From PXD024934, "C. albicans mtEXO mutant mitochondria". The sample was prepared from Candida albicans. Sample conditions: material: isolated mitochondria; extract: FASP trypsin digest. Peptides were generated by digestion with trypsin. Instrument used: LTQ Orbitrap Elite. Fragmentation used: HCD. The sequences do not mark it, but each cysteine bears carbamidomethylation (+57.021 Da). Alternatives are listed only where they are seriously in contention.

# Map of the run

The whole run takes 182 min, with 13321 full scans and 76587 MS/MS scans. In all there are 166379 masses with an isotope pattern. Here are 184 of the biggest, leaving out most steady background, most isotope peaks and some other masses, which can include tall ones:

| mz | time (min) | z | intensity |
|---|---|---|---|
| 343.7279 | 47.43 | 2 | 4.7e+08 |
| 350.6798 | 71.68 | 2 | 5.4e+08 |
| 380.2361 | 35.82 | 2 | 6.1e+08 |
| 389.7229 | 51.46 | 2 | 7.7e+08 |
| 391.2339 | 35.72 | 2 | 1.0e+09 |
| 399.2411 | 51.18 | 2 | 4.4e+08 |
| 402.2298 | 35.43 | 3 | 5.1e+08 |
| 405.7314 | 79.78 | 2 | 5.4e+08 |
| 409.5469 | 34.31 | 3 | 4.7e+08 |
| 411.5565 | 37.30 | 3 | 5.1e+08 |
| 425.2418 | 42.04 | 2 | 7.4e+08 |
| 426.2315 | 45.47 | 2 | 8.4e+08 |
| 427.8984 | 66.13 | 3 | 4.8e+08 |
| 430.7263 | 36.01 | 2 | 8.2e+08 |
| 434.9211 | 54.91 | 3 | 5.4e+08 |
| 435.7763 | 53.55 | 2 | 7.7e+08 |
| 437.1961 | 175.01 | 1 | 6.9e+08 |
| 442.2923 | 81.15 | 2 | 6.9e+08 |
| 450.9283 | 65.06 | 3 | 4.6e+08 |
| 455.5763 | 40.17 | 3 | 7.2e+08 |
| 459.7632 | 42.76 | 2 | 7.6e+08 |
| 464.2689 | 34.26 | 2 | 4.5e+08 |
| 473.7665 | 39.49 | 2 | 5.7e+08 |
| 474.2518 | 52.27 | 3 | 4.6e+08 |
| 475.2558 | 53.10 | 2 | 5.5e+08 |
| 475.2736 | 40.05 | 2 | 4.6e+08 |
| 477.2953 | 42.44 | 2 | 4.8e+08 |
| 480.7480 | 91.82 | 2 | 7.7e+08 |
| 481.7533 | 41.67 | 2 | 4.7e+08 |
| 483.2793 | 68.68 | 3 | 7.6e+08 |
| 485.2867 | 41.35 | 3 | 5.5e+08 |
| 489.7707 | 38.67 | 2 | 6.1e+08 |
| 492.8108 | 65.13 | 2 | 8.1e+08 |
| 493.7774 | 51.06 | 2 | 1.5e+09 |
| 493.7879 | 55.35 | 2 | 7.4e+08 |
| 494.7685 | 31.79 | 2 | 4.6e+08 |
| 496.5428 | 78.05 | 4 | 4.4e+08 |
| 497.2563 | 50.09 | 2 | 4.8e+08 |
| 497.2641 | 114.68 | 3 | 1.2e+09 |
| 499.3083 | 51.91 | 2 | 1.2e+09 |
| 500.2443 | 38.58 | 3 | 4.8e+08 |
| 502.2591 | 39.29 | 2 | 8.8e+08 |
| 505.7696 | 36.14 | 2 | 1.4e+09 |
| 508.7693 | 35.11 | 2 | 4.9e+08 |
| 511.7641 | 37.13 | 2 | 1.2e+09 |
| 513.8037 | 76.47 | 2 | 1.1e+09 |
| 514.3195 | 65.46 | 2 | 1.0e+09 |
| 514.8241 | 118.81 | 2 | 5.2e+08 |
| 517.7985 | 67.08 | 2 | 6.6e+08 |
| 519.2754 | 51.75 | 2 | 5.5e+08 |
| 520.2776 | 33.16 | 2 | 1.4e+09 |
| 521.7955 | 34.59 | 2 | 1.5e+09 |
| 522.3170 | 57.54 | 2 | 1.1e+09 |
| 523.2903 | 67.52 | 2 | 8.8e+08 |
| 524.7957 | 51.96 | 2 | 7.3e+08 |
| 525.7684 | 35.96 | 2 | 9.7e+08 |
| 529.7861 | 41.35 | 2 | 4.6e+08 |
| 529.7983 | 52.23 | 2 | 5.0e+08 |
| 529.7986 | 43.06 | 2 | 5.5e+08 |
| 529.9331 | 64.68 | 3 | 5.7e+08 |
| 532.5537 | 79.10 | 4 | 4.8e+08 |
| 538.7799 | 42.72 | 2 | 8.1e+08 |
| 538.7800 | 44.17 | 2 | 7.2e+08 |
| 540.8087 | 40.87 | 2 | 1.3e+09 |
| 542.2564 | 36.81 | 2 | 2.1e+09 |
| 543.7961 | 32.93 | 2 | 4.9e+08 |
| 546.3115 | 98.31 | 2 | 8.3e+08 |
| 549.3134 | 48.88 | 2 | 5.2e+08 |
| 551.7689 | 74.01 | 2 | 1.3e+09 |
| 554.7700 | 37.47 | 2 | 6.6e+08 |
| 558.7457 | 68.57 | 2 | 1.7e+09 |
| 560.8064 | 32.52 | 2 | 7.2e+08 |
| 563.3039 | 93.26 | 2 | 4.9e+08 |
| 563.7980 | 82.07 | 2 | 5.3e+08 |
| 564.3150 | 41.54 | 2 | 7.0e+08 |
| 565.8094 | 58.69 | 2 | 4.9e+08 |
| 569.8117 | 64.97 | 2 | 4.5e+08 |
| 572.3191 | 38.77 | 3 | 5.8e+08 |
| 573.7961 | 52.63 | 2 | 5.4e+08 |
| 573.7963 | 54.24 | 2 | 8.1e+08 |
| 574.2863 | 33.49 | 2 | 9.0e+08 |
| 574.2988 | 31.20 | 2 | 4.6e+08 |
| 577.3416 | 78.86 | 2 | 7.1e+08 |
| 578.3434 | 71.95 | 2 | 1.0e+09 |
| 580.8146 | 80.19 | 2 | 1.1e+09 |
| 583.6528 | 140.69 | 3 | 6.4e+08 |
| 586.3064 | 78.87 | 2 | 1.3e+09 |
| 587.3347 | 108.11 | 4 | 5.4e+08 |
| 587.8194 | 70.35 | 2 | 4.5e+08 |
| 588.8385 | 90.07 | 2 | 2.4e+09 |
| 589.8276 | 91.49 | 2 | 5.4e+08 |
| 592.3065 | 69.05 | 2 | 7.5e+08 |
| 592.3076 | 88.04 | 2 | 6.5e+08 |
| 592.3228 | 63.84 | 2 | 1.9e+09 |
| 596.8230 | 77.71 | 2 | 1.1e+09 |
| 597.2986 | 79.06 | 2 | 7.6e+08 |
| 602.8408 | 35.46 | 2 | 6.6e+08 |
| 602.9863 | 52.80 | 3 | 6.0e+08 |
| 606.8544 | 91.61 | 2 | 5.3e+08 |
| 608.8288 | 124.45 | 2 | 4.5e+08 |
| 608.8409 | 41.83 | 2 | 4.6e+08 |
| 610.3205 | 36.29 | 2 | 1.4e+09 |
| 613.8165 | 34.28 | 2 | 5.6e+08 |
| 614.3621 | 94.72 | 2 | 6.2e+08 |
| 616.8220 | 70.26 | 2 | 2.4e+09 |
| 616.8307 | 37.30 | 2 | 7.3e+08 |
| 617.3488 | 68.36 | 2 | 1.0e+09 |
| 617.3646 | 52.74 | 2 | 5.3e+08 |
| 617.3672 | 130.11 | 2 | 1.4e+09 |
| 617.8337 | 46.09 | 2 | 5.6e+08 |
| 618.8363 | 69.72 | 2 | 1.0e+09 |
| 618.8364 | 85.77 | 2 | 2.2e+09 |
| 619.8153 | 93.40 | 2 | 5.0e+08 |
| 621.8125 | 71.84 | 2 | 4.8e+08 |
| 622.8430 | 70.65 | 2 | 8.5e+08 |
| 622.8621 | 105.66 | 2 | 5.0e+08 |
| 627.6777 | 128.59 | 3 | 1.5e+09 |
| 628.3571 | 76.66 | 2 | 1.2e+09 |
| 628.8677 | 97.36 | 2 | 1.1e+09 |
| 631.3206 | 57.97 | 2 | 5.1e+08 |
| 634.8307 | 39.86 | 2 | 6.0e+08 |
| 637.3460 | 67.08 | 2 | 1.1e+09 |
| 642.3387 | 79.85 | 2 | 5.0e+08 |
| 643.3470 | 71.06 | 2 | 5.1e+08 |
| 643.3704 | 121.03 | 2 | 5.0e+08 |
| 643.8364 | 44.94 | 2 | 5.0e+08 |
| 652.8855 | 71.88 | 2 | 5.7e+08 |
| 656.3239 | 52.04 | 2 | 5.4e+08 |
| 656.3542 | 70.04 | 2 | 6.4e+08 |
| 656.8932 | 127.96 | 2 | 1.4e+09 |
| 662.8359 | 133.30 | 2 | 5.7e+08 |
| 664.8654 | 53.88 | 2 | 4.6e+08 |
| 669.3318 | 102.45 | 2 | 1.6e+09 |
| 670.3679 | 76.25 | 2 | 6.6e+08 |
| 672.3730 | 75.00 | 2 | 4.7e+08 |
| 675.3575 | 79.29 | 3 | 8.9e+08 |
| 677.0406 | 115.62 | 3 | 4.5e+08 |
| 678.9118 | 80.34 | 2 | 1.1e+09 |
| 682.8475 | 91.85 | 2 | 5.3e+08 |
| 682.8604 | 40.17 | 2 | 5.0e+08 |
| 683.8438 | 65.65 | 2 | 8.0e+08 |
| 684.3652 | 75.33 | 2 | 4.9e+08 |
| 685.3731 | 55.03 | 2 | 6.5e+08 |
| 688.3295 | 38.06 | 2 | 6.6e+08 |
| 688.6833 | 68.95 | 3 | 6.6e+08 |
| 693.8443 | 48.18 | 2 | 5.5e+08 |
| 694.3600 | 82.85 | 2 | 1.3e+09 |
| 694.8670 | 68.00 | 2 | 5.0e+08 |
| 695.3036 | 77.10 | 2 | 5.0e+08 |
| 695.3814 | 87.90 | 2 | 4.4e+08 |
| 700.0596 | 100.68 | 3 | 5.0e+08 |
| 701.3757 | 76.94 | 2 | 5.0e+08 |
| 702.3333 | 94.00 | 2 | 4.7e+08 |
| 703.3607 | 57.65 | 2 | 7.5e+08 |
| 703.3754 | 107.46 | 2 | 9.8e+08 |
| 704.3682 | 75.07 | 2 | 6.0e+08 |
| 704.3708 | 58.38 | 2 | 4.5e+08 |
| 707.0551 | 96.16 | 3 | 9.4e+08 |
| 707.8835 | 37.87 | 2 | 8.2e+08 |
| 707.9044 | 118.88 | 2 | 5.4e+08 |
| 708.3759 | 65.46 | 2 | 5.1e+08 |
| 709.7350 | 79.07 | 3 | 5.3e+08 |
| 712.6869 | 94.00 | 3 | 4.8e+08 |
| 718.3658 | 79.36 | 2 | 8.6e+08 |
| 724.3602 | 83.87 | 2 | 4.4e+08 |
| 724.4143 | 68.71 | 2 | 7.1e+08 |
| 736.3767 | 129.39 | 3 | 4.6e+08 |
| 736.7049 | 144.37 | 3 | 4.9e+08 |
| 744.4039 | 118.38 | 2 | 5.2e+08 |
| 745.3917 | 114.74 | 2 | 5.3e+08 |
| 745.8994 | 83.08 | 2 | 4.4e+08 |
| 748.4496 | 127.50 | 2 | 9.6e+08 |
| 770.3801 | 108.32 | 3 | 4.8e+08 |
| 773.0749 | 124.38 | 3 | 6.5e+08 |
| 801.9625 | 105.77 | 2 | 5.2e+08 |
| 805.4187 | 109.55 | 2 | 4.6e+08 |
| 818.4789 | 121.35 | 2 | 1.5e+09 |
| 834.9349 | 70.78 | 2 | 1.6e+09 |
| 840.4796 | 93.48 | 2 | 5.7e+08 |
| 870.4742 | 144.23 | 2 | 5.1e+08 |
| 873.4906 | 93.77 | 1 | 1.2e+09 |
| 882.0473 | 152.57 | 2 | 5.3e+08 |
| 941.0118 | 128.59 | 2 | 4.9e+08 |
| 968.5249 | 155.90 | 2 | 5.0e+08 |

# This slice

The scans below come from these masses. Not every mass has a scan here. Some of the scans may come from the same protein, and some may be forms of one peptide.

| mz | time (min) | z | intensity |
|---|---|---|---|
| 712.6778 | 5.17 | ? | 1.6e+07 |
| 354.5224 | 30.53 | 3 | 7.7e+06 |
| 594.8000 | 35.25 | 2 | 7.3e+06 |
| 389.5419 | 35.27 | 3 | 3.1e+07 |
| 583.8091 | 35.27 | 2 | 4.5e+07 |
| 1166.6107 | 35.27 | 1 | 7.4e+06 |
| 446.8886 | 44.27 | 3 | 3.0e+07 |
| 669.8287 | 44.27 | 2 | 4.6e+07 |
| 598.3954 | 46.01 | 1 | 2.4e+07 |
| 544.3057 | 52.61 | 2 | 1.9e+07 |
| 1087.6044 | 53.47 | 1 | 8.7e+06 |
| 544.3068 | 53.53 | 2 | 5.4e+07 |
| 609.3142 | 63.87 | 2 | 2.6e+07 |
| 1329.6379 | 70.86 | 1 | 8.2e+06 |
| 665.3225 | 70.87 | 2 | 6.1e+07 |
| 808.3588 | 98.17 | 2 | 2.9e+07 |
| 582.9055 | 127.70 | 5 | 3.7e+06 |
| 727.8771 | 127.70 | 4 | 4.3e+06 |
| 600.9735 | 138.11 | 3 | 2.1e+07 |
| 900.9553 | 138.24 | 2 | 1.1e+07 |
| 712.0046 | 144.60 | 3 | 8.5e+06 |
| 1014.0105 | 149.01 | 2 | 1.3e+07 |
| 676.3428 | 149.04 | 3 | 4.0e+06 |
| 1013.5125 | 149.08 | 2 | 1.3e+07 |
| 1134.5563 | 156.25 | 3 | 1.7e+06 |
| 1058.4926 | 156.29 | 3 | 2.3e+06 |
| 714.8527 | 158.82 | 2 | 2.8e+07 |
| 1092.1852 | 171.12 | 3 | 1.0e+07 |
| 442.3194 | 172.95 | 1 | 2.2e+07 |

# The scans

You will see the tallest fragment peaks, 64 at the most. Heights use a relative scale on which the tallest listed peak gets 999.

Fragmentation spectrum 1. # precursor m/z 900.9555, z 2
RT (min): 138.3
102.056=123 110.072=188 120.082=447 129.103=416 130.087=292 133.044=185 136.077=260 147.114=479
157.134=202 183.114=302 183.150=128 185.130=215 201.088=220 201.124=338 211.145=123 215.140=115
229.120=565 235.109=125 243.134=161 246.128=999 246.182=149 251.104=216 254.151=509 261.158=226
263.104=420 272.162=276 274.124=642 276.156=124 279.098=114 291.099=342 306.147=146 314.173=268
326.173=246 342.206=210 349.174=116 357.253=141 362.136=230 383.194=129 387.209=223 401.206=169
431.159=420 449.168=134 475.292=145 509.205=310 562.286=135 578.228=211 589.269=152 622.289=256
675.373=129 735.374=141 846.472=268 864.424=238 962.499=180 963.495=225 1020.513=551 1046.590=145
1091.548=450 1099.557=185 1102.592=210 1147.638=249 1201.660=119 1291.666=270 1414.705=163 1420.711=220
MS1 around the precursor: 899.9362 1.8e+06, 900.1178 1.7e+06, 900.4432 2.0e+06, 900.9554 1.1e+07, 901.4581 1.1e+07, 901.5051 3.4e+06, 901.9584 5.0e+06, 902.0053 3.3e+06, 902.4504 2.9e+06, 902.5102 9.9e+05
Marked peaks:
mz,ion
147.11,y1
276.16,y2
562.29,y5
675.37,y6
962.50,y8
1099.56,y9
1414.71,y12
274.12,b2
387.21,b3
589.27,b5
129.10,y1-18
130.09,y1-17
133.04,a1
246.13,a2
102.06,imm. E
110.07,imm. H
Candidate: CLLSDIHTWLANTEK
P(correct): 99%
Source protein: Meiotic sister chromatid recombination protein 1 (CAALFM_CR09140CA, A0A1D8PTW2)

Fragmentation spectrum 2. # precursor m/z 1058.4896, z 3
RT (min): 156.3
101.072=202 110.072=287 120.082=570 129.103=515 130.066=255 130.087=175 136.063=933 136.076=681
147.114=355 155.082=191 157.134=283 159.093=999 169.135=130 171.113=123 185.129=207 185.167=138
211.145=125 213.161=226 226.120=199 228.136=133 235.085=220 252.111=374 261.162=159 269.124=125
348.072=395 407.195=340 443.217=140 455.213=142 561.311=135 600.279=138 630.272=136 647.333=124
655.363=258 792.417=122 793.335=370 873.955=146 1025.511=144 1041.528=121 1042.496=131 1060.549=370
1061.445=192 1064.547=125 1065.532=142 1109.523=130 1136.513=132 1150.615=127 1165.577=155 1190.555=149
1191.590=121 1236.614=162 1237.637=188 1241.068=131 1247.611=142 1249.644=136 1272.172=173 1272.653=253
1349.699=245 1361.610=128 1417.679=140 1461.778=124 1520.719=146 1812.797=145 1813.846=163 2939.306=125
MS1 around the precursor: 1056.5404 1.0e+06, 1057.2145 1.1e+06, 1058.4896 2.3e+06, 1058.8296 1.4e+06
Marked peaks:
mz,ion
147.11,y1
561.31,y4
1247.61,y10
1520.72,y12
1190.56,y19^2+
252.11,b2
630.27,b6
793.34,b7
1061.45,b10
129.10,y1-18
130.09,y1-17
235.09,b2-17
269.12,int PGN
110.07,imm. H
120.08,imm. F
136.08,imm. Y
159.09,imm. W
Candidate: NHGSSFYPGNWLYESWSENDLKDWLK as its M+1 isotope
P(correct): 60%
Close rivals: NHGSSFYPGNWLYESWSEN(+0.98)DLKDWLK (30%)
Either deamidation, or the instrument picked a heavier isotope.
Source protein: Meiotic sister chromatid recombination protein 1 (CAALFM_CR09140CA, A0A1D8PTW2)

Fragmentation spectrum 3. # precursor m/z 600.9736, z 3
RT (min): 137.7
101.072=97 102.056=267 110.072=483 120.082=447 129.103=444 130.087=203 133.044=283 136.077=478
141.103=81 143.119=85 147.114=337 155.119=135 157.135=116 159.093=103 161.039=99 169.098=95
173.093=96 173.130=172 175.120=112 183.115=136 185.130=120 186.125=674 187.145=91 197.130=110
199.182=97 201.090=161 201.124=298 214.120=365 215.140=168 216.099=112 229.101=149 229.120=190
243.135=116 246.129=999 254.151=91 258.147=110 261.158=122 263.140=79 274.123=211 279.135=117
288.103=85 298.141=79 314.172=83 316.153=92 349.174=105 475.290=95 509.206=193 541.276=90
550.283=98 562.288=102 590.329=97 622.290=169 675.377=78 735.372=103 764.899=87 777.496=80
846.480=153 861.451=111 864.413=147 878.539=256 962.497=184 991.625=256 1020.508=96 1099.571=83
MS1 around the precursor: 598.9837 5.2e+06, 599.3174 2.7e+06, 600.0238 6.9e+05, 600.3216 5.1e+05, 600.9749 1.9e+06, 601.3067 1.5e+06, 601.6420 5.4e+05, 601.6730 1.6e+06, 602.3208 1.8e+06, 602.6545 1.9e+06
Same neutral mass as scan 1, at another charge. Recurring here: that scan's b2, y1, y5, y6 and y8.
Marked peaks:
mz,ion
147.11,y1
246.13,y4^2+
562.29,y5
675.38,y6
861.45,y7
962.50,y8
550.28,y9^2+
274.12,b2
129.10,y1-18
130.09,y1-17
258.15,y2-18
541.28,y9-18^2+
133.04,a1
298.14,int LSD-18
316.15,int LSD
102.06,imm. E
110.07,imm. H
159.09,imm. W
Candidate: CLLSDIHTWLANTEK
P(correct): 99%
Source protein: Meiotic sister chromatid recombination protein 1 (CAALFM_CR09140CA, A0A1D8PTW2)

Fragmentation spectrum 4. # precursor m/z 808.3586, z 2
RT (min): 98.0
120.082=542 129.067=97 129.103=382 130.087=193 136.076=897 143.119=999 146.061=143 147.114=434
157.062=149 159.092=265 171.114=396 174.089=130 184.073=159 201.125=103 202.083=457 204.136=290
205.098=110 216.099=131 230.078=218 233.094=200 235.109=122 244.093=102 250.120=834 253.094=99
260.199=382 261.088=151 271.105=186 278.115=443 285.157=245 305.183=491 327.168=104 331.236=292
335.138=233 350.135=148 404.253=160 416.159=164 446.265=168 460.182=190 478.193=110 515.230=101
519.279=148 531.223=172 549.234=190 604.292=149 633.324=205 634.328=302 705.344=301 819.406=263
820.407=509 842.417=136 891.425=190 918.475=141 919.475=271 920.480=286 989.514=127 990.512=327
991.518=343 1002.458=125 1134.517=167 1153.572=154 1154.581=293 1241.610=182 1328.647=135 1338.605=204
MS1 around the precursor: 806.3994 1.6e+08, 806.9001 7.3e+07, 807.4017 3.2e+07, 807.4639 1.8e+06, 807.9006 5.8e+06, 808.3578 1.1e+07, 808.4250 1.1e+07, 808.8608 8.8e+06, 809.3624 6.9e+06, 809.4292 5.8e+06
Marked peaks:
mz,ion
147.11,y1
260.20,y2
604.29,y5
705.34,y6
891.43,y7
1134.52,y9
1338.61,y11
278.12,b2
335.14,b3
129.10,y1-18
130.09,y1-17
1002.46,y8-17
261.09,b2-17
250.12,a2
531.22,int DQWT
120.08,imm. F
136.08,imm. Y
159.09,imm. W
Candidate: NYGFDQWTNDDLK
P(correct): 99%
Source protein: Meiotic sister chromatid recombination protein 1 (CAALFM_CR09140CA, A0A1D8PTW2)

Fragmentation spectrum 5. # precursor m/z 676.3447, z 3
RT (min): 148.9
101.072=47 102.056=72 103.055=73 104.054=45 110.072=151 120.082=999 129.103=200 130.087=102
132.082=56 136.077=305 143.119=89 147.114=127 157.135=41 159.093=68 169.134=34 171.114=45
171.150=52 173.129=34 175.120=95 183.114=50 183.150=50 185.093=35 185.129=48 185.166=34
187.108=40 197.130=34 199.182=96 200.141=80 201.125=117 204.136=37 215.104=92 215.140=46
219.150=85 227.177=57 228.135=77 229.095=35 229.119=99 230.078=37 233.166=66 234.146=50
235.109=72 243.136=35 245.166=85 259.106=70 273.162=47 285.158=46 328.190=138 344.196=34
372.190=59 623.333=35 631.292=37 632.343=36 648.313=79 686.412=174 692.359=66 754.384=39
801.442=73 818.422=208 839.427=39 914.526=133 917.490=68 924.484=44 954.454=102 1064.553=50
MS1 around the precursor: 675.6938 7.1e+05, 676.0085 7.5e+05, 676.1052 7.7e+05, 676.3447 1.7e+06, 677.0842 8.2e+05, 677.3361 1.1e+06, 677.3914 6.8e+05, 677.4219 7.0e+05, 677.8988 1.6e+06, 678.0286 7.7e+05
Marked peaks:
mz,ion
147.11,y1
234.15,y2
648.31,y5
818.42,y7
917.49,y8
1064.55,y9
259.11,b3
372.19,b4
129.10,y1-18
130.09,y1-17
631.29,y5-17
344.20,a4
285.16,int GIN
120.08,imm. F
159.09,imm. W
Candidate: GSNLINDTFFVGINNWSK as its M+1 isotope
P(correct): 90%
Source protein: Meiotic sister chromatid recombination protein 1 (CAALFM_CR09140CA, A0A1D8PTW2)

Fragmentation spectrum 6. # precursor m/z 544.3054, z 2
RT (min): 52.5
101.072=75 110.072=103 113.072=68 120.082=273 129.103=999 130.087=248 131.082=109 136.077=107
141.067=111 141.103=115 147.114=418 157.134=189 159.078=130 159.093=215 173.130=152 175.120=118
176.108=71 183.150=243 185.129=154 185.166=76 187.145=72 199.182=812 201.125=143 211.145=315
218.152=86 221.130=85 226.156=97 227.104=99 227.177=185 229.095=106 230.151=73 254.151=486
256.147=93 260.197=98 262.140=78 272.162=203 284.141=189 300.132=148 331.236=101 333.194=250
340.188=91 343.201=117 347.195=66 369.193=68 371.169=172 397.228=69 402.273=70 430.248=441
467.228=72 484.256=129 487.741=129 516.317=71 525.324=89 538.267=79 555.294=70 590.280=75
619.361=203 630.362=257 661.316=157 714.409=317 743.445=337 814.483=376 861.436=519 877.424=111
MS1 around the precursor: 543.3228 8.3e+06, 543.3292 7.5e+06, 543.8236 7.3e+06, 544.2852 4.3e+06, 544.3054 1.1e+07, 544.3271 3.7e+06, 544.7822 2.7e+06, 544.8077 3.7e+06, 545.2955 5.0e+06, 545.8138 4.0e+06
Marked peaks:
mz,ion
147.11,y1
218.15,y2
347.20,y3
590.28,y5
661.32,y6
861.44,y8
227.18,b2
129.10,y1-18
130.09,y1-17
201.13,y2-17
199.18,a2
Candidate: LISLANEEAK
P(correct): 99%
Source protein: Meiotic sister chromatid recombination protein 1 (CAALFM_CR09140CA, A0A1D8PTW2)
Likely co-fragmented peptide: GTIAINNAAIK/2 at m/z 543.32, with b2 159.08, y2 260.20, b3 272.16, y3 331.24, b4 343.20, y4 402.27, y5 516.32, y6 630.36, y7 743.45, y8 814.48

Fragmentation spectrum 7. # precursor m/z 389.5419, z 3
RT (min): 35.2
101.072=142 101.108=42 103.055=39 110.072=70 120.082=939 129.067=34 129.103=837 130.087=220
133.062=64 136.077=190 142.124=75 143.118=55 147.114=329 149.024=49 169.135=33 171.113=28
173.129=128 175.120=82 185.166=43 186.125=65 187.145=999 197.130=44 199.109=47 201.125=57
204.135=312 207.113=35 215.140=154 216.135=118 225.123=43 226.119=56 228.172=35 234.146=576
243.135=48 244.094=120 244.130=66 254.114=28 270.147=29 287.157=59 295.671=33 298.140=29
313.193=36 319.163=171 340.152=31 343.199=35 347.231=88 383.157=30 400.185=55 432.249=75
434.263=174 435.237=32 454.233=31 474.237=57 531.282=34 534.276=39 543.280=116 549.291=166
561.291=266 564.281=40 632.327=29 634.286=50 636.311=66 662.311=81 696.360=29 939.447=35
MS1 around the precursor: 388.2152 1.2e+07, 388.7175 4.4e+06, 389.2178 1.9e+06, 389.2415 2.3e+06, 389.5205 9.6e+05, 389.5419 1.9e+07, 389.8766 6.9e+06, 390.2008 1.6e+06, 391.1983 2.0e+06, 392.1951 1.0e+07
Marked peaks:
mz,ion
147.11,y1
234.15,y2
347.23,y3
434.26,y4
549.29,y5
696.36,y6
939.45,y8
534.28,y9^2+
228.17,b2
343.20,b3
129.10,y1-18
130.09,y1-17
216.14,y2-18
531.28,y5-18
454.23,b4-17
101.07,imm. Q
101.11,imm. K
120.08,imm. F
Candidate: VKDQFDSISK
P(correct): 99%
Source protein: Meiotic sister chromatid recombination protein 1 (CAALFM_CR09140CA, A0A1D8PTW2)

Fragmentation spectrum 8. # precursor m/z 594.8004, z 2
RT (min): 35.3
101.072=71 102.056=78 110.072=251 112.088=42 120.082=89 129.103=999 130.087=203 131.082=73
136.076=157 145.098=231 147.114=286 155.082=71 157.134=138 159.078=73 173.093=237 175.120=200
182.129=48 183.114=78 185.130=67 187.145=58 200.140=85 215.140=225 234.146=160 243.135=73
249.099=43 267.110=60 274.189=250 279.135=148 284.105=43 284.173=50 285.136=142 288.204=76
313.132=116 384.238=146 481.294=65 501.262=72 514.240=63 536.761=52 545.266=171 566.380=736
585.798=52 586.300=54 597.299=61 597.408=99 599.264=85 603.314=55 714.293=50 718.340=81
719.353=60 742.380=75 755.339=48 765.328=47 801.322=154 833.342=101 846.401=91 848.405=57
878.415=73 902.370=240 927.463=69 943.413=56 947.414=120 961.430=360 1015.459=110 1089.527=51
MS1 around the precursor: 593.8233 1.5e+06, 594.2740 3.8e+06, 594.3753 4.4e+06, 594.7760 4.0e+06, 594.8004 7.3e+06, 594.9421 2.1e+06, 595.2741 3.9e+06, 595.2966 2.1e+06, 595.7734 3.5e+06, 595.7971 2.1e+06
Relative to scan 7, the neutral mass is about 21.98 Da heavier. The peaks in common include scan 7's y1 and y2. Shifted by that mass, divided by the ion's charge: that scan's y6 to 718.34, y8 to 961.43, y9^2+ to 545.27.
Marked peaks:
mz,ion
147.11,y1
234.15,y2
718.34,y6
846.40,y7
961.43,y8
1089.53,y9
545.27,y9^2+
755.34,b6
129.10,y1-18
130.09,y1-17
943.41,y8-18
585.80,precursor-18^2+
101.07,imm. Q
120.08,imm. F
586.30,precursor-18^2+ isotope
Candidate: VKDQFDSISK + a sodium ion in place of a proton (+21.982 Da) (site open)
P(correct): 90%
Source protein: Meiotic sister chromatid recombination protein 1 (CAALFM_CR09140CA, A0A1D8PTW2)

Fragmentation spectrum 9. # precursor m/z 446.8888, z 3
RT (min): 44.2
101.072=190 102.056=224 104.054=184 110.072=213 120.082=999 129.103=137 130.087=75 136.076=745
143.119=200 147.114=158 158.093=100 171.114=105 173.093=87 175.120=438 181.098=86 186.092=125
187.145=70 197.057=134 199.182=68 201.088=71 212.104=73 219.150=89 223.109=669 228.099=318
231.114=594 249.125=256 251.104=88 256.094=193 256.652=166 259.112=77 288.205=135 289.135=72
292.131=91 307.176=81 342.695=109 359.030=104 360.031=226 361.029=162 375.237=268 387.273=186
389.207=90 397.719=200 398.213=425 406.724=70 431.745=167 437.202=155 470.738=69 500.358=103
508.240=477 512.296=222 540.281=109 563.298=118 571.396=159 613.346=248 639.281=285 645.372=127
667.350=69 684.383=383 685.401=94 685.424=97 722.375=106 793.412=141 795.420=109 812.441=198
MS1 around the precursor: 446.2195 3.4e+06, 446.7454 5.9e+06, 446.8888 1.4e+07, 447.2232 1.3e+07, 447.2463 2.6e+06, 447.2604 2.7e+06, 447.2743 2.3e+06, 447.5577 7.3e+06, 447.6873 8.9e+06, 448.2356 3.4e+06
Marked peaks:
mz,ion
175.12,y1
288.21,y2
375.24,y3
512.30,y4
256.65,y4^2+
613.35,y5
307.18,y5^2+
684.38,y6
342.70,y6^2+
812.44,y7
406.72,y7^2+
158.09,y1-17
667.35,y6-17
795.42,y7-17
397.72,y7-18^2+
398.21,y7-17^2+
259.11,b2-18
102.06,a1
249.13,a2
173.09,int AT
223.11,int SY-28
251.10,int SY
292.13,int YQ
101.07,imm. Q
110.07,imm. H
120.08,imm. F
136.08,imm. Y
Candidate: EFSYQATHSIR
P(correct): 99%
Source protein: Meiotic sister chromatid recombination protein 1 (CAALFM_CR09140CA, A0A1D8PTW2)

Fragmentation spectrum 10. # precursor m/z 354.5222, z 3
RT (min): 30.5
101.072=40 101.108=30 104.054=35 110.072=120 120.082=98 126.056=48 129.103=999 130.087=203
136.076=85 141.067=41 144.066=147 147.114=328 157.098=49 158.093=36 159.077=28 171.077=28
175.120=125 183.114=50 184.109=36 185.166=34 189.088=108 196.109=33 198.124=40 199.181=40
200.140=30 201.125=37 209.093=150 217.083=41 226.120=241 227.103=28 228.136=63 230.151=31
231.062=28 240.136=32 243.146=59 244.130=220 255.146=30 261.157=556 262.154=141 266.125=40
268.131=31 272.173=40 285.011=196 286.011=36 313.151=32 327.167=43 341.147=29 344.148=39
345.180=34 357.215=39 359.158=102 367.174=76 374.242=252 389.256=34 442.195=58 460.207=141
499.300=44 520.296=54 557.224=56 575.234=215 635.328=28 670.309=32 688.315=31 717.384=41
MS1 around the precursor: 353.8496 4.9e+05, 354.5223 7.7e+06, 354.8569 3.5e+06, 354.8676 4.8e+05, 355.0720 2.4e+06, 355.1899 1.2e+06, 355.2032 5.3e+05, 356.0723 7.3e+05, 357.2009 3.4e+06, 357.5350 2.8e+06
Marked peaks:
mz,ion
147.11,y1
261.16,y2
374.24,y3
717.38,y6
217.08,b2
345.18,b3
460.21,b4
575.23,b5
688.32,b6
129.10,y1-18
130.09,y1-17
243.15,y2-18
244.13,y2-17
357.22,y3-17
327.17,b3-18
442.20,b4-18
557.22,b5-18
670.31,b6-18
189.09,a2
344.15,int DDL
359.16,int KDD
101.11,imm. K
Candidate: DTKDDLINK
P(correct): 99%
Source protein: Meiotic sister chromatid recombination protein 1 (CAALFM_CR09140CA, A0A1D8PTW2)

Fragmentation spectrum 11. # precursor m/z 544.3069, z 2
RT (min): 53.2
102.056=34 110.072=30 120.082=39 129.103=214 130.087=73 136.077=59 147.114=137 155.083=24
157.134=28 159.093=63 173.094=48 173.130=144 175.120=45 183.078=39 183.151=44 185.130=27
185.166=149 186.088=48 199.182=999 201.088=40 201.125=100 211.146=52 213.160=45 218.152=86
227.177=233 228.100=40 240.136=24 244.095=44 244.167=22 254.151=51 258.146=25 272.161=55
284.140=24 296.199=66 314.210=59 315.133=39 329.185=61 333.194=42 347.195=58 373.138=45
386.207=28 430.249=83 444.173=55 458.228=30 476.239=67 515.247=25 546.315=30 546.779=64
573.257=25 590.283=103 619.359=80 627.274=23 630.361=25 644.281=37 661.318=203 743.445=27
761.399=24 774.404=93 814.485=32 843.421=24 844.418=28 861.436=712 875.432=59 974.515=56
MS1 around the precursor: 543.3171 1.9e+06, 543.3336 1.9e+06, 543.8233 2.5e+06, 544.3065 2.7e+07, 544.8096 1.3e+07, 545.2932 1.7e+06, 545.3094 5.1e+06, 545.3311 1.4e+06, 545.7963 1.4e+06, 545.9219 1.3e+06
Same precursor as scan 6. Recurring here: scan 6's b2, y1, y2, y3, y5, y6 and y8.
Marked peaks:
mz,ion
147.11,y1
218.15,y2
347.20,y3
476.24,y4
590.28,y5
661.32,y6
774.40,y7
861.44,y8
974.52,y9
227.18,b2
314.21,b3
129.10,y1-18
130.09,y1-17
201.13,y2-17
329.19,y3-18
458.23,y4-18
573.26,y5-17
843.42,y8-18
844.42,y8-17
296.20,b3-18
199.18,a2
157.13,int LA-28
173.09,int EA-28
183.08,int EA-18
185.13,int LA
186.09,int AN
201.09,int EA
244.10,int NE
315.13,int ANE
373.14,int NEE
386.21,int SLAN
444.17,int ANEE
102.06,imm. E
Candidate: LISLANEEAK
P(correct): 99%
Source protein: Meiotic sister chromatid recombination protein 1 (CAALFM_CR09140CA, A0A1D8PTW2)
Likely co-fragmented peptide: GTIAINNAAIK/2 at m/z 543.32, with b3 272.16, y6 630.36, y7 743.45, y8 814.49

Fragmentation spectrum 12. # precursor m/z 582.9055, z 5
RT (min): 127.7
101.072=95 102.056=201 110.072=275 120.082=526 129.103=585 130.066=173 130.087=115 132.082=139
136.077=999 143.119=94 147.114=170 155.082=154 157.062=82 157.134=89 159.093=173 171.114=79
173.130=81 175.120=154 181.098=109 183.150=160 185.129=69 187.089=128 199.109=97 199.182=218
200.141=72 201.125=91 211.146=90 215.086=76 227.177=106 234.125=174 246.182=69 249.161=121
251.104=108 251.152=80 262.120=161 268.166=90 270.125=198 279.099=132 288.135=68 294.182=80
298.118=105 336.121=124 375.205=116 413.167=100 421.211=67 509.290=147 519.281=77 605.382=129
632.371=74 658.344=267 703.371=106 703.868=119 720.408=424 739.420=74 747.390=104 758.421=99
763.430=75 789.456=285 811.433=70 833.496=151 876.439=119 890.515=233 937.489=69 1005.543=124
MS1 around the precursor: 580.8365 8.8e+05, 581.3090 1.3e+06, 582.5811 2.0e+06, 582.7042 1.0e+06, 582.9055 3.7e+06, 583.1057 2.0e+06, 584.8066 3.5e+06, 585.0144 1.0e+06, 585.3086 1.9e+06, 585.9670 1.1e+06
Marked peaks:
mz,ion
147.11,y1
519.28,y4
632.37,y5
747.39,y6
876.44,y7
703.37,y12^2+
1005.54,y17^2+
129.10,y1-18
130.09,y1-17
130.07,y2-17^2+
758.42,y13-18^2+
298.12,b2-18
102.06,a1
288.14,a2
268.17,int PGI
110.07,imm. H
120.08,imm. F
136.08,imm. Y
159.09,imm. W
703.87,y12^2+ isotope
Candidate: EWLYLHGFIDTKPGIYVEDLDKEK as its M+2 isotope
P(correct): 90%
Source protein: Meiotic sister chromatid recombination protein 1 (CAALFM_CR09140CA, A0A1D8PTW2)

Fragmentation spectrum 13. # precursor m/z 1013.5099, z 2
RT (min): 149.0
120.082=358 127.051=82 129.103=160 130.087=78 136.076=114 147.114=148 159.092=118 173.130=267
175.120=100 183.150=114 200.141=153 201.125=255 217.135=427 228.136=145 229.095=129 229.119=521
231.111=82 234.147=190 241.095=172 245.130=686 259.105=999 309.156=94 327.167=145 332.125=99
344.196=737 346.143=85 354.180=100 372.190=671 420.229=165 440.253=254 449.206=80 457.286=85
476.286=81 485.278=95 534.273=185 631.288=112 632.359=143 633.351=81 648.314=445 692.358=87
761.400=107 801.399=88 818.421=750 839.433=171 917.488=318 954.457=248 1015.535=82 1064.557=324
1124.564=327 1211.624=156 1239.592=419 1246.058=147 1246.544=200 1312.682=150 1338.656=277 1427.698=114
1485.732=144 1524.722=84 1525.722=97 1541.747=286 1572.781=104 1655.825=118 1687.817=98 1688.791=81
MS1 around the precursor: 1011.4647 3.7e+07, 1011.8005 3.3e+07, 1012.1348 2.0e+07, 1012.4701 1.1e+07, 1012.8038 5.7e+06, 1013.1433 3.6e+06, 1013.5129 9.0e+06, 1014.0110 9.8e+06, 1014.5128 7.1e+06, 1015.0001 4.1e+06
Marked peaks:
mz,ion
147.11,y1
234.15,y2
420.23,y3
534.27,y4
648.31,y5
761.40,y6
818.42,y7
917.49,y8
1064.56,y9
1211.62,y10
1312.68,y11
1427.70,y12
1541.75,y13
259.11,b3
372.19,b4
485.28,b5
129.10,y1-18
130.09,y1-17
631.29,y5-17
801.40,y7-17
1524.72,y13-17
127.05,b2-18
241.10,b3-18
354.18,b4-18
231.11,a3
344.20,a4
200.14,int NL-28
228.14,int NL
229.10,int NN
120.08,imm. F
159.09,imm. W
1525.72,y13-17 isotope
Candidate: GSNLINDTFFVGINNWSK
P(correct): 99%
Source protein: Meiotic sister chromatid recombination protein 1 (CAALFM_CR09140CA, A0A1D8PTW2)

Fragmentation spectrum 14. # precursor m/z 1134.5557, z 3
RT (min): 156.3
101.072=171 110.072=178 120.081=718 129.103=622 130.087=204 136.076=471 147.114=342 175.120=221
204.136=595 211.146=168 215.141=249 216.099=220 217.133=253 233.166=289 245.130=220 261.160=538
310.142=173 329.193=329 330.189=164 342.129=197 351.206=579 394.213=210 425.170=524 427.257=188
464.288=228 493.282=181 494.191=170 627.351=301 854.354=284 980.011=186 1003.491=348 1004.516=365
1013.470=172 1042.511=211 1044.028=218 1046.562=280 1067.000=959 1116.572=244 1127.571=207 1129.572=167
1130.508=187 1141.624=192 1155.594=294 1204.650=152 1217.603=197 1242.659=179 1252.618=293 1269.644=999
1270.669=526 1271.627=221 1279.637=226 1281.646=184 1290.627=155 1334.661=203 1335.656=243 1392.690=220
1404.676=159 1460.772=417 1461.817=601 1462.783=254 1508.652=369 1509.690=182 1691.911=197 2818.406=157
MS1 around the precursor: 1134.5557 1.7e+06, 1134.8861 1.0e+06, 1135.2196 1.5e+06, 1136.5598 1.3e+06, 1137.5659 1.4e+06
Marked peaks:
mz,ion
147.11,y1
204.14,y2
351.21,y3
464.29,y4
627.35,y5
1003.49,y8
1116.57,y9
1279.64,y10
1067.00,y18^2+
1042.51,b9
1155.59,b10
1269.64,b11
129.10,y1-18
130.09,y1-17
211.15,b2-17
1252.62,b11-17
310.14,int PPD
425.17,int PPDD
120.08,imm. F
136.08,imm. Y
Candidate: KVTEELNNNLNPPDDSLNDYLNFDYLFGK
P(correct): 90%
Source protein: Meiotic sister chromatid recombination protein 1 (CAALFM_CR09140CA, A0A1D8PTW2)

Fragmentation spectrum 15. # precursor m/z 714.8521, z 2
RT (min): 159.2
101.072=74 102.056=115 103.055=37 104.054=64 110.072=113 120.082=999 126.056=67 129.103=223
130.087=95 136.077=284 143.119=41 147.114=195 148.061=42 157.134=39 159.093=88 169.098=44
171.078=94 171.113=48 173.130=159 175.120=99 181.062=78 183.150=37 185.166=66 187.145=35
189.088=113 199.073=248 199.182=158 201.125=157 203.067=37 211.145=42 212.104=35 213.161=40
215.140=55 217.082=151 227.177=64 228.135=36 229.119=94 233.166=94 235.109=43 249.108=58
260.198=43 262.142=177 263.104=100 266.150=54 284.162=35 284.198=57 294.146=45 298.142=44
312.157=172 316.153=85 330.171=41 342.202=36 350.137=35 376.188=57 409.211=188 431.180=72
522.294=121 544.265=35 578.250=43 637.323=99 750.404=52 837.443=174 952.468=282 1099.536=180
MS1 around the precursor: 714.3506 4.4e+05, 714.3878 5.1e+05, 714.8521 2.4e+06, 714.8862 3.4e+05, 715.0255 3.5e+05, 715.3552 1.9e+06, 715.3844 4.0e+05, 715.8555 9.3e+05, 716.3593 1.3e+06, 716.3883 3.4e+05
Marked peaks:
mz,ion
147.11,y1
262.14,y2
409.21,y3
522.29,y4
637.32,y5
750.40,y6
837.44,y7
952.47,y8
1099.54,y9
217.08,b2
330.17,b3
129.10,y1-18
130.09,y1-17
199.07,b2-18
312.16,b3-18
102.06,a1
189.09,a2
173.13,int SL-28
201.13,int SL
203.07,int DS
229.12,int LD
235.11,int FD-28
263.10,int FD
298.14,int DSL-18
316.15,int DSL
342.20,int LDL
350.14,int FDS
376.19,int LFD
431.18,int DSLD
120.08,imm. F
Candidate: ESLFDSLDLFDK
P(correct): 99%
Source protein: Meiotic sister chromatid recombination protein 1 (CAALFM_CR09140CA, A0A1D8PTW2)

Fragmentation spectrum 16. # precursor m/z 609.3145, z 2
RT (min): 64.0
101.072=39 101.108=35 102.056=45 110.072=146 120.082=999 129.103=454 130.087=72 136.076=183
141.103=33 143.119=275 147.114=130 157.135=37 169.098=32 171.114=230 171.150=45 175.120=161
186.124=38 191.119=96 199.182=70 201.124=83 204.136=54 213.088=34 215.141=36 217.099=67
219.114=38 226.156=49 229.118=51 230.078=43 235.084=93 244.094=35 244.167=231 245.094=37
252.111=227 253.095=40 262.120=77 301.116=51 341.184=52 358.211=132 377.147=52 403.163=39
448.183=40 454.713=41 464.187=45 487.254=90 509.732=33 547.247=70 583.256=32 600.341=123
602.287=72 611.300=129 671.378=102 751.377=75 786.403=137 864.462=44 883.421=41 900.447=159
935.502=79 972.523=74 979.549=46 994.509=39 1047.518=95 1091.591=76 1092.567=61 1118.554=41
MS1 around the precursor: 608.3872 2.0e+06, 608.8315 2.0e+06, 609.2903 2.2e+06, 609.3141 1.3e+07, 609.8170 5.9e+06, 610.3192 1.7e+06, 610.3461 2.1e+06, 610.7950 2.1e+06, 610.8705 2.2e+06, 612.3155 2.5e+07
Marked peaks:
mz,ion
147.11,y1
244.17,y2
358.21,y3
487.25,y4
600.34,y5
671.38,y6
786.40,y7
900.45,y8
1047.52,y9
1118.55,y10
171.11,b2
129.10,y1-18
130.09,y1-17
226.16,y2-18
341.18,y3-17
883.42,y8-17
143.12,a2
191.12,int AF-28
219.11,int AF
230.08,int ND
244.09,int EN
262.12,int FN
301.12,int NDA
377.15,int FND
448.18,int AFND
101.11,imm. K
102.06,imm. E
120.08,imm. F
Candidate: VAFNDALENPK
P(correct): 99%
Source protein: Meiotic sister chromatid recombination protein 1 (CAALFM_CR09140CA, A0A1D8PTW2)

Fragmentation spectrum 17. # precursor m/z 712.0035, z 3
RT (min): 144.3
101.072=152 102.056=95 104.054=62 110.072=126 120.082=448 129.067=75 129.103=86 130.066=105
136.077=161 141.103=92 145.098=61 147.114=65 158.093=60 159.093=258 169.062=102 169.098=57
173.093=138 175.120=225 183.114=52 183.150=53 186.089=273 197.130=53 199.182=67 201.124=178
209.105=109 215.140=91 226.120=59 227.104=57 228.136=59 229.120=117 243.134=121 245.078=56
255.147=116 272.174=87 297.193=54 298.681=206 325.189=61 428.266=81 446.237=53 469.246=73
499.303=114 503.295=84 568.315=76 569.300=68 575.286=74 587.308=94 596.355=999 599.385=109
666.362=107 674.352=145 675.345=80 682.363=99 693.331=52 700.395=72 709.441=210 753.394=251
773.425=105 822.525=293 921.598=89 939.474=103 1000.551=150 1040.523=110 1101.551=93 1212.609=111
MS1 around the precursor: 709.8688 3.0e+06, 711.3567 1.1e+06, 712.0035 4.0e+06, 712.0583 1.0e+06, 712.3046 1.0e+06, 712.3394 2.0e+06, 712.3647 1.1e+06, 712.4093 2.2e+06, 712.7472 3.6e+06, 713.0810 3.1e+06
Marked peaks:
mz,ion
175.12,y1
503.30,y4
666.36,y5
753.39,y6
939.47,y7
1040.52,y8
186.09,b2
169.06,b2-17
158.09,a2
101.07,imm. Q
102.06,imm. E
120.08,imm. F
136.08,imm. Y
159.09,imm. W
Candidate: GQIEDEFFQTWSYSQLR
P(correct): 90%
Source protein: Meiotic sister chromatid recombination protein 1 (CAALFM_CR09140CA, A0A1D8PTW2)
Likely co-fragmented peptide: TAITEALQGTDLVIIPAGVPR/3 at m/z 712.41, with b2 173.09, y2 272.17, y4 428.27, y5 499.30, b6 587.31, y6 596.36, b7 700.40, y7 709.44, y8 822.53, y9 921.60, b11 1101.55

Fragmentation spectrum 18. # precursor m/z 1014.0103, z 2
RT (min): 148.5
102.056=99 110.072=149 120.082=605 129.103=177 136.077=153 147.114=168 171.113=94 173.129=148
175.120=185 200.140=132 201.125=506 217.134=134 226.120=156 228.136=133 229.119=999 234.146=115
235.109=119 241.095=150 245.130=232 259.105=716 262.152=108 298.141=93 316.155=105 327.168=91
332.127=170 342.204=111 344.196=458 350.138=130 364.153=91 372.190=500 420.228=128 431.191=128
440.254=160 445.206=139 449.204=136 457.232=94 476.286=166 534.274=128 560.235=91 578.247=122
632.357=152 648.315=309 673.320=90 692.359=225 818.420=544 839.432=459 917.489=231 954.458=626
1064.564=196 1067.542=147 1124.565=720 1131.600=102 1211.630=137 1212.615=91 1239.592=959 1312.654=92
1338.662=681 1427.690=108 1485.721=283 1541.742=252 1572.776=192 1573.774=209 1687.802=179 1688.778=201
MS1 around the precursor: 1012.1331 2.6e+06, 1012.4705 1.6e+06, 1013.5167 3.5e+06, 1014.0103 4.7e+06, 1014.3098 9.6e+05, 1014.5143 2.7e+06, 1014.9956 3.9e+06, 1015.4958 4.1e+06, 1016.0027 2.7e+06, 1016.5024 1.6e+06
Marked peaks:
mz,ion
147.11,y1
234.15,y2
420.23,y3
534.27,y4
648.32,y5
818.42,y7
917.49,y8
1064.56,y9
1211.63,y10
1427.69,y12
1541.74,y13
259.11,b3
372.19,b4
129.10,y1-18
241.10,b3-18
344.20,a4
364.15,int DTF
120.08,imm. F
Candidate: GSNLINDTFFVGINNWSK as its M+1 isotope
P(correct): 99%
Source protein: Meiotic sister chromatid recombination protein 1 (CAALFM_CR09140CA, A0A1D8PTW2)

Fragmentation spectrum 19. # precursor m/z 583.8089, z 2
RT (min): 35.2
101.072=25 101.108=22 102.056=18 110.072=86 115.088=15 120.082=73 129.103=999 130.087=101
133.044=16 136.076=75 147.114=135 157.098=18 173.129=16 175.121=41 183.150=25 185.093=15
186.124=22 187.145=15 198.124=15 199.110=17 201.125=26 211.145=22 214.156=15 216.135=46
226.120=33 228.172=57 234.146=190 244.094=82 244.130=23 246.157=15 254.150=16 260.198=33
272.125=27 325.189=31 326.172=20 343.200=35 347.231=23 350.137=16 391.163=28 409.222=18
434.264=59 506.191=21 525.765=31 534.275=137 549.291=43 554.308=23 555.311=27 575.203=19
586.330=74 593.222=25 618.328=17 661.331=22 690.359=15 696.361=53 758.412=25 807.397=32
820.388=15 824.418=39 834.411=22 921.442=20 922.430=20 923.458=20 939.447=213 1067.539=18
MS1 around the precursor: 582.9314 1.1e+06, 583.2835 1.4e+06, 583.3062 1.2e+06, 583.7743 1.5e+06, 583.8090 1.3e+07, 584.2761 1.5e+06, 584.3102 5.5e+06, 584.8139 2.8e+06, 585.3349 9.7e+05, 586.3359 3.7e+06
The same neutral mass as scan 7, at another charge and at about the same time. Recurring here: that scan's y1, y2, y3, y4, y5, y6, y8 and y9^2+.
Marked peaks:
mz,ion
147.11,y1
234.15,y2
347.23,y3
434.26,y4
549.29,y5
696.36,y6
824.42,y7
939.45,y8
1067.54,y9
534.28,y9^2+
228.17,b2
343.20,b3
618.33,b5
820.39,b7
129.10,y1-18
130.09,y1-17
216.14,y2-18
807.40,y7-17
921.44,y8-18
525.77,y9-17^2+
211.15,b2-17
325.19,b3-18
326.17,b3-17
173.13,int SI-28
201.13,int SI
244.09,int DQ
244.13,int KD
350.14,int FDS
391.16,int DQF
506.19,int DQFD
101.07,imm. Q
101.11,imm. K
120.08,imm. F
Candidate: VKDQFDSISK
P(correct): 99%
Source protein: Meiotic sister chromatid recombination protein 1 (CAALFM_CR09140CA, A0A1D8PTW2)

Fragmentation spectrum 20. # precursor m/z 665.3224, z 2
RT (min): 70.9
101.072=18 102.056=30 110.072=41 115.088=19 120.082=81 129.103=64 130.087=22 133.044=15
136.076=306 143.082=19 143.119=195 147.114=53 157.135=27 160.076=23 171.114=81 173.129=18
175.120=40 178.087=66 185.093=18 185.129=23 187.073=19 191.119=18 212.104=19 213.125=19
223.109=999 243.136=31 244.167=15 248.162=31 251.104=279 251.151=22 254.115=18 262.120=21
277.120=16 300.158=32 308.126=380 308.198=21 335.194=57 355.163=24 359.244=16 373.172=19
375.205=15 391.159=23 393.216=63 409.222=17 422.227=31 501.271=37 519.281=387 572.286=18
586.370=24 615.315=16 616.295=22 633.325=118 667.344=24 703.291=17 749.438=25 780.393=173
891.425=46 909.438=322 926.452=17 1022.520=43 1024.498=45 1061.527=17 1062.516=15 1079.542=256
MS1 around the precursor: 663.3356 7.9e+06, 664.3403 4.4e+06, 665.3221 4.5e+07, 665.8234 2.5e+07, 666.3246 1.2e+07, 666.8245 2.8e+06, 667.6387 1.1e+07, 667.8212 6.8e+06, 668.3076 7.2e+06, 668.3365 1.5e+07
Marked peaks:
mz,ion
147.11,y1
248.16,y2
335.19,y3
422.23,y4
519.28,y5
633.33,y6
780.39,y7
909.44,y8
1022.52,y9
1079.54,y10
251.10,b2
308.13,b3
129.10,y1-18
130.09,y1-17
501.27,y5-18
615.32,y6-18
616.30,y6-17
891.43,y8-18
1061.53,y10-18
1062.52,y10-17
223.11,a2
143.12,int GI-28
171.11,int GI
185.09,int PS
212.10,int NP
243.14,int IE
262.12,int FN
277.12,int EF
300.16,int GIE
373.17,int PSST
102.06,imm. E
120.08,imm. F
136.08,imm. Y
Candidate: SYGIEFNPSSTK
P(correct): 99%
Source protein: Meiotic sister chromatid recombination protein 1 (CAALFM_CR09140CA, A0A1D8PTW2)

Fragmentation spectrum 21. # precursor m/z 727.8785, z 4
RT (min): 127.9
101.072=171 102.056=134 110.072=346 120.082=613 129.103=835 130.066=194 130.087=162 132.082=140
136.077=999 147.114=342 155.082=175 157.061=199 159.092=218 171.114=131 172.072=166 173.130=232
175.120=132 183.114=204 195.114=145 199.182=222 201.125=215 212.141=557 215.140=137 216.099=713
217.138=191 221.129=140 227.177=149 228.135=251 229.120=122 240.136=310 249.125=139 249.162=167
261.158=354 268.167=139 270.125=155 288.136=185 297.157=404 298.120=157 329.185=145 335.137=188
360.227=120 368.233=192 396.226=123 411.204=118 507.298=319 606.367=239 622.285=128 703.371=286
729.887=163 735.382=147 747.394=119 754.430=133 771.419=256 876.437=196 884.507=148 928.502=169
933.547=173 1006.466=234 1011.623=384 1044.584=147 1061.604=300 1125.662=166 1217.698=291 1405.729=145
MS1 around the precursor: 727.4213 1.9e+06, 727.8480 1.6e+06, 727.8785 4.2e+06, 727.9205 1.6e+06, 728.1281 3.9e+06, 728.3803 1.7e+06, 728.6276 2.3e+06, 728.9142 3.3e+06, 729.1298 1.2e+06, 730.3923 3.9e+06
Marked peaks:
mz,ion
147.11,y1
747.39,y6
876.44,y7
1405.73,y12
703.37,y12^2+
735.38,y19^3+
129.10,y1-18
130.09,y1-17
298.12,b2-18
411.20,b3-18
102.06,a1
288.14,a2
268.17,int PGI
110.07,imm. H
120.08,imm. F
136.08,imm. Y
159.09,imm. W
Candidate: EWLYLHGFIDTKPGIYVEDLDKEK
P(correct): 60%
Source protein: Meiotic sister chromatid recombination protein 1 (CAALFM_CR09140CA, A0A1D8PTW2), if the peptide is right

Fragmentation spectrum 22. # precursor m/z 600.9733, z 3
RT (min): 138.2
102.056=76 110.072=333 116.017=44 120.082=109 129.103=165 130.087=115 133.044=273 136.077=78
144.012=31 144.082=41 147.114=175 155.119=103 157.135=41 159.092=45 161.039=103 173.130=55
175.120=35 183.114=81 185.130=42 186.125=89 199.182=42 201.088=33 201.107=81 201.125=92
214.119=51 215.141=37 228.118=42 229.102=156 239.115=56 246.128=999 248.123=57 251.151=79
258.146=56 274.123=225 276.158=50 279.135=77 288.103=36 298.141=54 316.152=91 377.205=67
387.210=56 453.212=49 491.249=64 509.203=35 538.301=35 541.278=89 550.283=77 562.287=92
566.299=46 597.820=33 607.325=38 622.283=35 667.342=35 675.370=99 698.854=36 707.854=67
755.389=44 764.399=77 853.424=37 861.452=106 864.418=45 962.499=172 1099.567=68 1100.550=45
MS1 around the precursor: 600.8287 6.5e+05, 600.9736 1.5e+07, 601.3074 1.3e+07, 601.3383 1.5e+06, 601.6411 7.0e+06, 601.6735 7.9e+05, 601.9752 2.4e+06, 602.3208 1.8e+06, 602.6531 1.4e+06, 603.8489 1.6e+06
Same precursor as scan 3. Shared peaks include that scan's b2, y1, y4^2+, y5, y6, y7, y8 and y9^2+.
Marked peaks:
mz,ion
147.11,y1
276.16,y2
377.21,y3
491.25,y4
246.13,y4^2+
562.29,y5
675.37,y6
861.45,y7
962.50,y8
1099.57,y9
550.28,y9^2+
707.85,y12^2+
764.40,y13^2+
274.12,b2
387.21,b3
129.10,y1-18
130.09,y1-17
258.15,y2-18
541.28,y9-18^2+
597.82,y10-18^2+
698.85,y12-18^2+
755.39,y13-18^2+
133.04,a1
157.14,int LA-28
173.13,int LS-28
183.11,int LS-18
185.13,int LA
201.13,int LS
239.12,int HT
251.15,int IH
298.14,int LSD-18
316.15,int LSD
453.21,int SDIH
102.06,imm. E
110.07,imm. H
159.09,imm. W
Candidate: CLLSDIHTWLANTEK
P(correct): 99%
Source protein: Meiotic sister chromatid recombination protein 1 (CAALFM_CR09140CA, A0A1D8PTW2)

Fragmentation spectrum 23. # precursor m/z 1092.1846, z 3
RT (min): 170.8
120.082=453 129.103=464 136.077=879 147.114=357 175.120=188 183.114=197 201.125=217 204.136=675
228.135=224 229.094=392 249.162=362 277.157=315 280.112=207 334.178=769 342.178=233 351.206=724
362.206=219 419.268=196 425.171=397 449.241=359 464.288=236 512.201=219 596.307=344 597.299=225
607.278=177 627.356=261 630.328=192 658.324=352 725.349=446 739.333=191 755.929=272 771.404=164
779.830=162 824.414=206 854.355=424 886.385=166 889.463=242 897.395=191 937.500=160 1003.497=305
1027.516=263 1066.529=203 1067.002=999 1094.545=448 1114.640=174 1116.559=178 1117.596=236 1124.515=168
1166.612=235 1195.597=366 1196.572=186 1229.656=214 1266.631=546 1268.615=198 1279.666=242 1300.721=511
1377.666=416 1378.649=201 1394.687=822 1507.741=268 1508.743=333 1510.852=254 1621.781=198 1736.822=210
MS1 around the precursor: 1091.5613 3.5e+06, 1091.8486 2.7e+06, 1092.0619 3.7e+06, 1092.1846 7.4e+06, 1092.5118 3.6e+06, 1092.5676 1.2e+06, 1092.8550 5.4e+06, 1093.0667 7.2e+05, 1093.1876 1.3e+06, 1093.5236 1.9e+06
Marked peaks:
mz,ion
147.11,y1
204.14,y2
351.21,y3
464.29,y4
627.36,y5
1003.50,y8
1067.00,y18^2+
201.13,b2
1027.52,b9
129.10,y1-18
334.18,y3-17
183.11,b2-18
897.40,b8-17
228.14,int LN
229.09,int NN
249.16,int YL-28
277.16,int YL
342.18,int LNN
425.17,int PPDD
512.20,int PPDDS
120.08,imm. F
136.08,imm. Y
Candidate: VTEELNNNLNPPDDSLNDYLNFDYLFGK as its M+1 isotope
P(correct): 80%
Close rivals: VTEELNNNLN(+0.98)PPDDSLNDYLNFDYLFGK (10%)
Either deamidation, or the instrument picked a heavier isotope.
Source protein: Meiotic sister chromatid recombination protein 1 (CAALFM_CR09140CA, A0A1D8PTW2)

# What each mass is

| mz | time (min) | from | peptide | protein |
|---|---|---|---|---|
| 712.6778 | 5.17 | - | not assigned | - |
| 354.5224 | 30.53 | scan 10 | DTKDDLINK | Meiotic sister chromatid recombination protein 1 (A0A1D8PTW2) |
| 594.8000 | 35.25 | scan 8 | VKDQFDSISK + a sodium ion in place of a proton (+21.982 Da) (site open) | Meiotic sister chromatid recombination protein 1 (A0A1D8PTW2) |
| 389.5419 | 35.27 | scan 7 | VKDQFDSISK | Meiotic sister chromatid recombination protein 1 (A0A1D8PTW2) |
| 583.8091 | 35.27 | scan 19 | VKDQFDSISK | Meiotic sister chromatid recombination protein 1 (A0A1D8PTW2) |
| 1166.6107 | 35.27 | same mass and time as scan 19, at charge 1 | VKDQFDSISK | Meiotic sister chromatid recombination protein 1 (A0A1D8PTW2) |
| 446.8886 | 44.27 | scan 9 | EFSYQATHSIR | Meiotic sister chromatid recombination protein 1 (A0A1D8PTW2) |
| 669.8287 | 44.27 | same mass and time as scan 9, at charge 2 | EFSYQATHSIR | Meiotic sister chromatid recombination protein 1 (A0A1D8PTW2) |
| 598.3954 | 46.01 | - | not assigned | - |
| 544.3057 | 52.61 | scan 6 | LISLANEEAK | Meiotic sister chromatid recombination protein 1 (A0A1D8PTW2) |
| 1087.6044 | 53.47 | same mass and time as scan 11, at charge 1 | LISLANEEAK | Meiotic sister chromatid recombination protein 1 (A0A1D8PTW2) |
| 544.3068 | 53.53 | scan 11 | LISLANEEAK | Meiotic sister chromatid recombination protein 1 (A0A1D8PTW2) |
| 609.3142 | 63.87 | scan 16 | VAFNDALENPK | Meiotic sister chromatid recombination protein 1 (A0A1D8PTW2) |
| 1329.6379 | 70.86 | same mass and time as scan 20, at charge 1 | SYGIEFNPSSTK | Meiotic sister chromatid recombination protein 1 (A0A1D8PTW2) |
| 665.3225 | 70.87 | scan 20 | SYGIEFNPSSTK | Meiotic sister chromatid recombination protein 1 (A0A1D8PTW2) |
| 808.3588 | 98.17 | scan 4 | NYGFDQWTNDDLK | Meiotic sister chromatid recombination protein 1 (A0A1D8PTW2) |
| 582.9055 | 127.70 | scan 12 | EWLYLHGFIDTKPGIYVEDLDKEK as its M+2 isotope | Meiotic sister chromatid recombination protein 1 (A0A1D8PTW2) |
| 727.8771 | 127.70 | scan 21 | EWLYLHGFIDTKPGIYVEDLDKEK (uncertain) | Meiotic sister chromatid recombination protein 1 (A0A1D8PTW2), if the peptide is right |
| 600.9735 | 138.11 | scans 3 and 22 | CLLSDIHTWLANTEK | Meiotic sister chromatid recombination protein 1 (A0A1D8PTW2) |
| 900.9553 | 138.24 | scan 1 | CLLSDIHTWLANTEK | Meiotic sister chromatid recombination protein 1 (A0A1D8PTW2) |
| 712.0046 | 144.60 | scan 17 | GQIEDEFFQTWSYSQLR | Meiotic sister chromatid recombination protein 1 (A0A1D8PTW2) |
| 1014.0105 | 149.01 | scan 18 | GSNLINDTFFVGINNWSK as its M+1 isotope | Meiotic sister chromatid recombination protein 1 (A0A1D8PTW2) |
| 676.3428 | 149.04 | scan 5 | GSNLINDTFFVGINNWSK as its M+1 isotope | Meiotic sister chromatid recombination protein 1 (A0A1D8PTW2) |
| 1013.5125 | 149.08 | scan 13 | GSNLINDTFFVGINNWSK | Meiotic sister chromatid recombination protein 1 (A0A1D8PTW2) |
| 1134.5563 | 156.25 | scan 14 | KVTEELNNNLNPPDDSLNDYLNFDYLFGK | Meiotic sister chromatid recombination protein 1 (A0A1D8PTW2) |
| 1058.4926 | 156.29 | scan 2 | NHGSSFYPGNWLYESWSENDLKDWLK as its M+1 isotope (uncertain) | Meiotic sister chromatid recombination protein 1 (A0A1D8PTW2) |
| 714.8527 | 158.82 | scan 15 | ESLFDSLDLFDK | Meiotic sister chromatid recombination protein 1 (A0A1D8PTW2) |
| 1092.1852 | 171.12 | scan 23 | VTEELNNNLNPPDDSLNDYLNFDYLFGK as its M+1 isotope (uncertain) | Meiotic sister chromatid recombination protein 1 (A0A1D8PTW2) |
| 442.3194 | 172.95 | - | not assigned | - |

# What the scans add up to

- Scans 1, 2, 3, 4, 5, 6, 7, 8, 9, 10, 11, 12, 13, 14, 15, 16, 17, 18, 19, 20, 22 and 23: 15 peptides of Meiotic sister chromatid recombination protein 1 (CAALFM_CR09140CA, A0A1D8PTW2). These scans cover residues 19-31, 39-59, 67-95, 130-148, 150-187, 196-206, 210-221, 228-268, 279-293 and 311-328 of its 788 residues. Scan 21 may belong here too.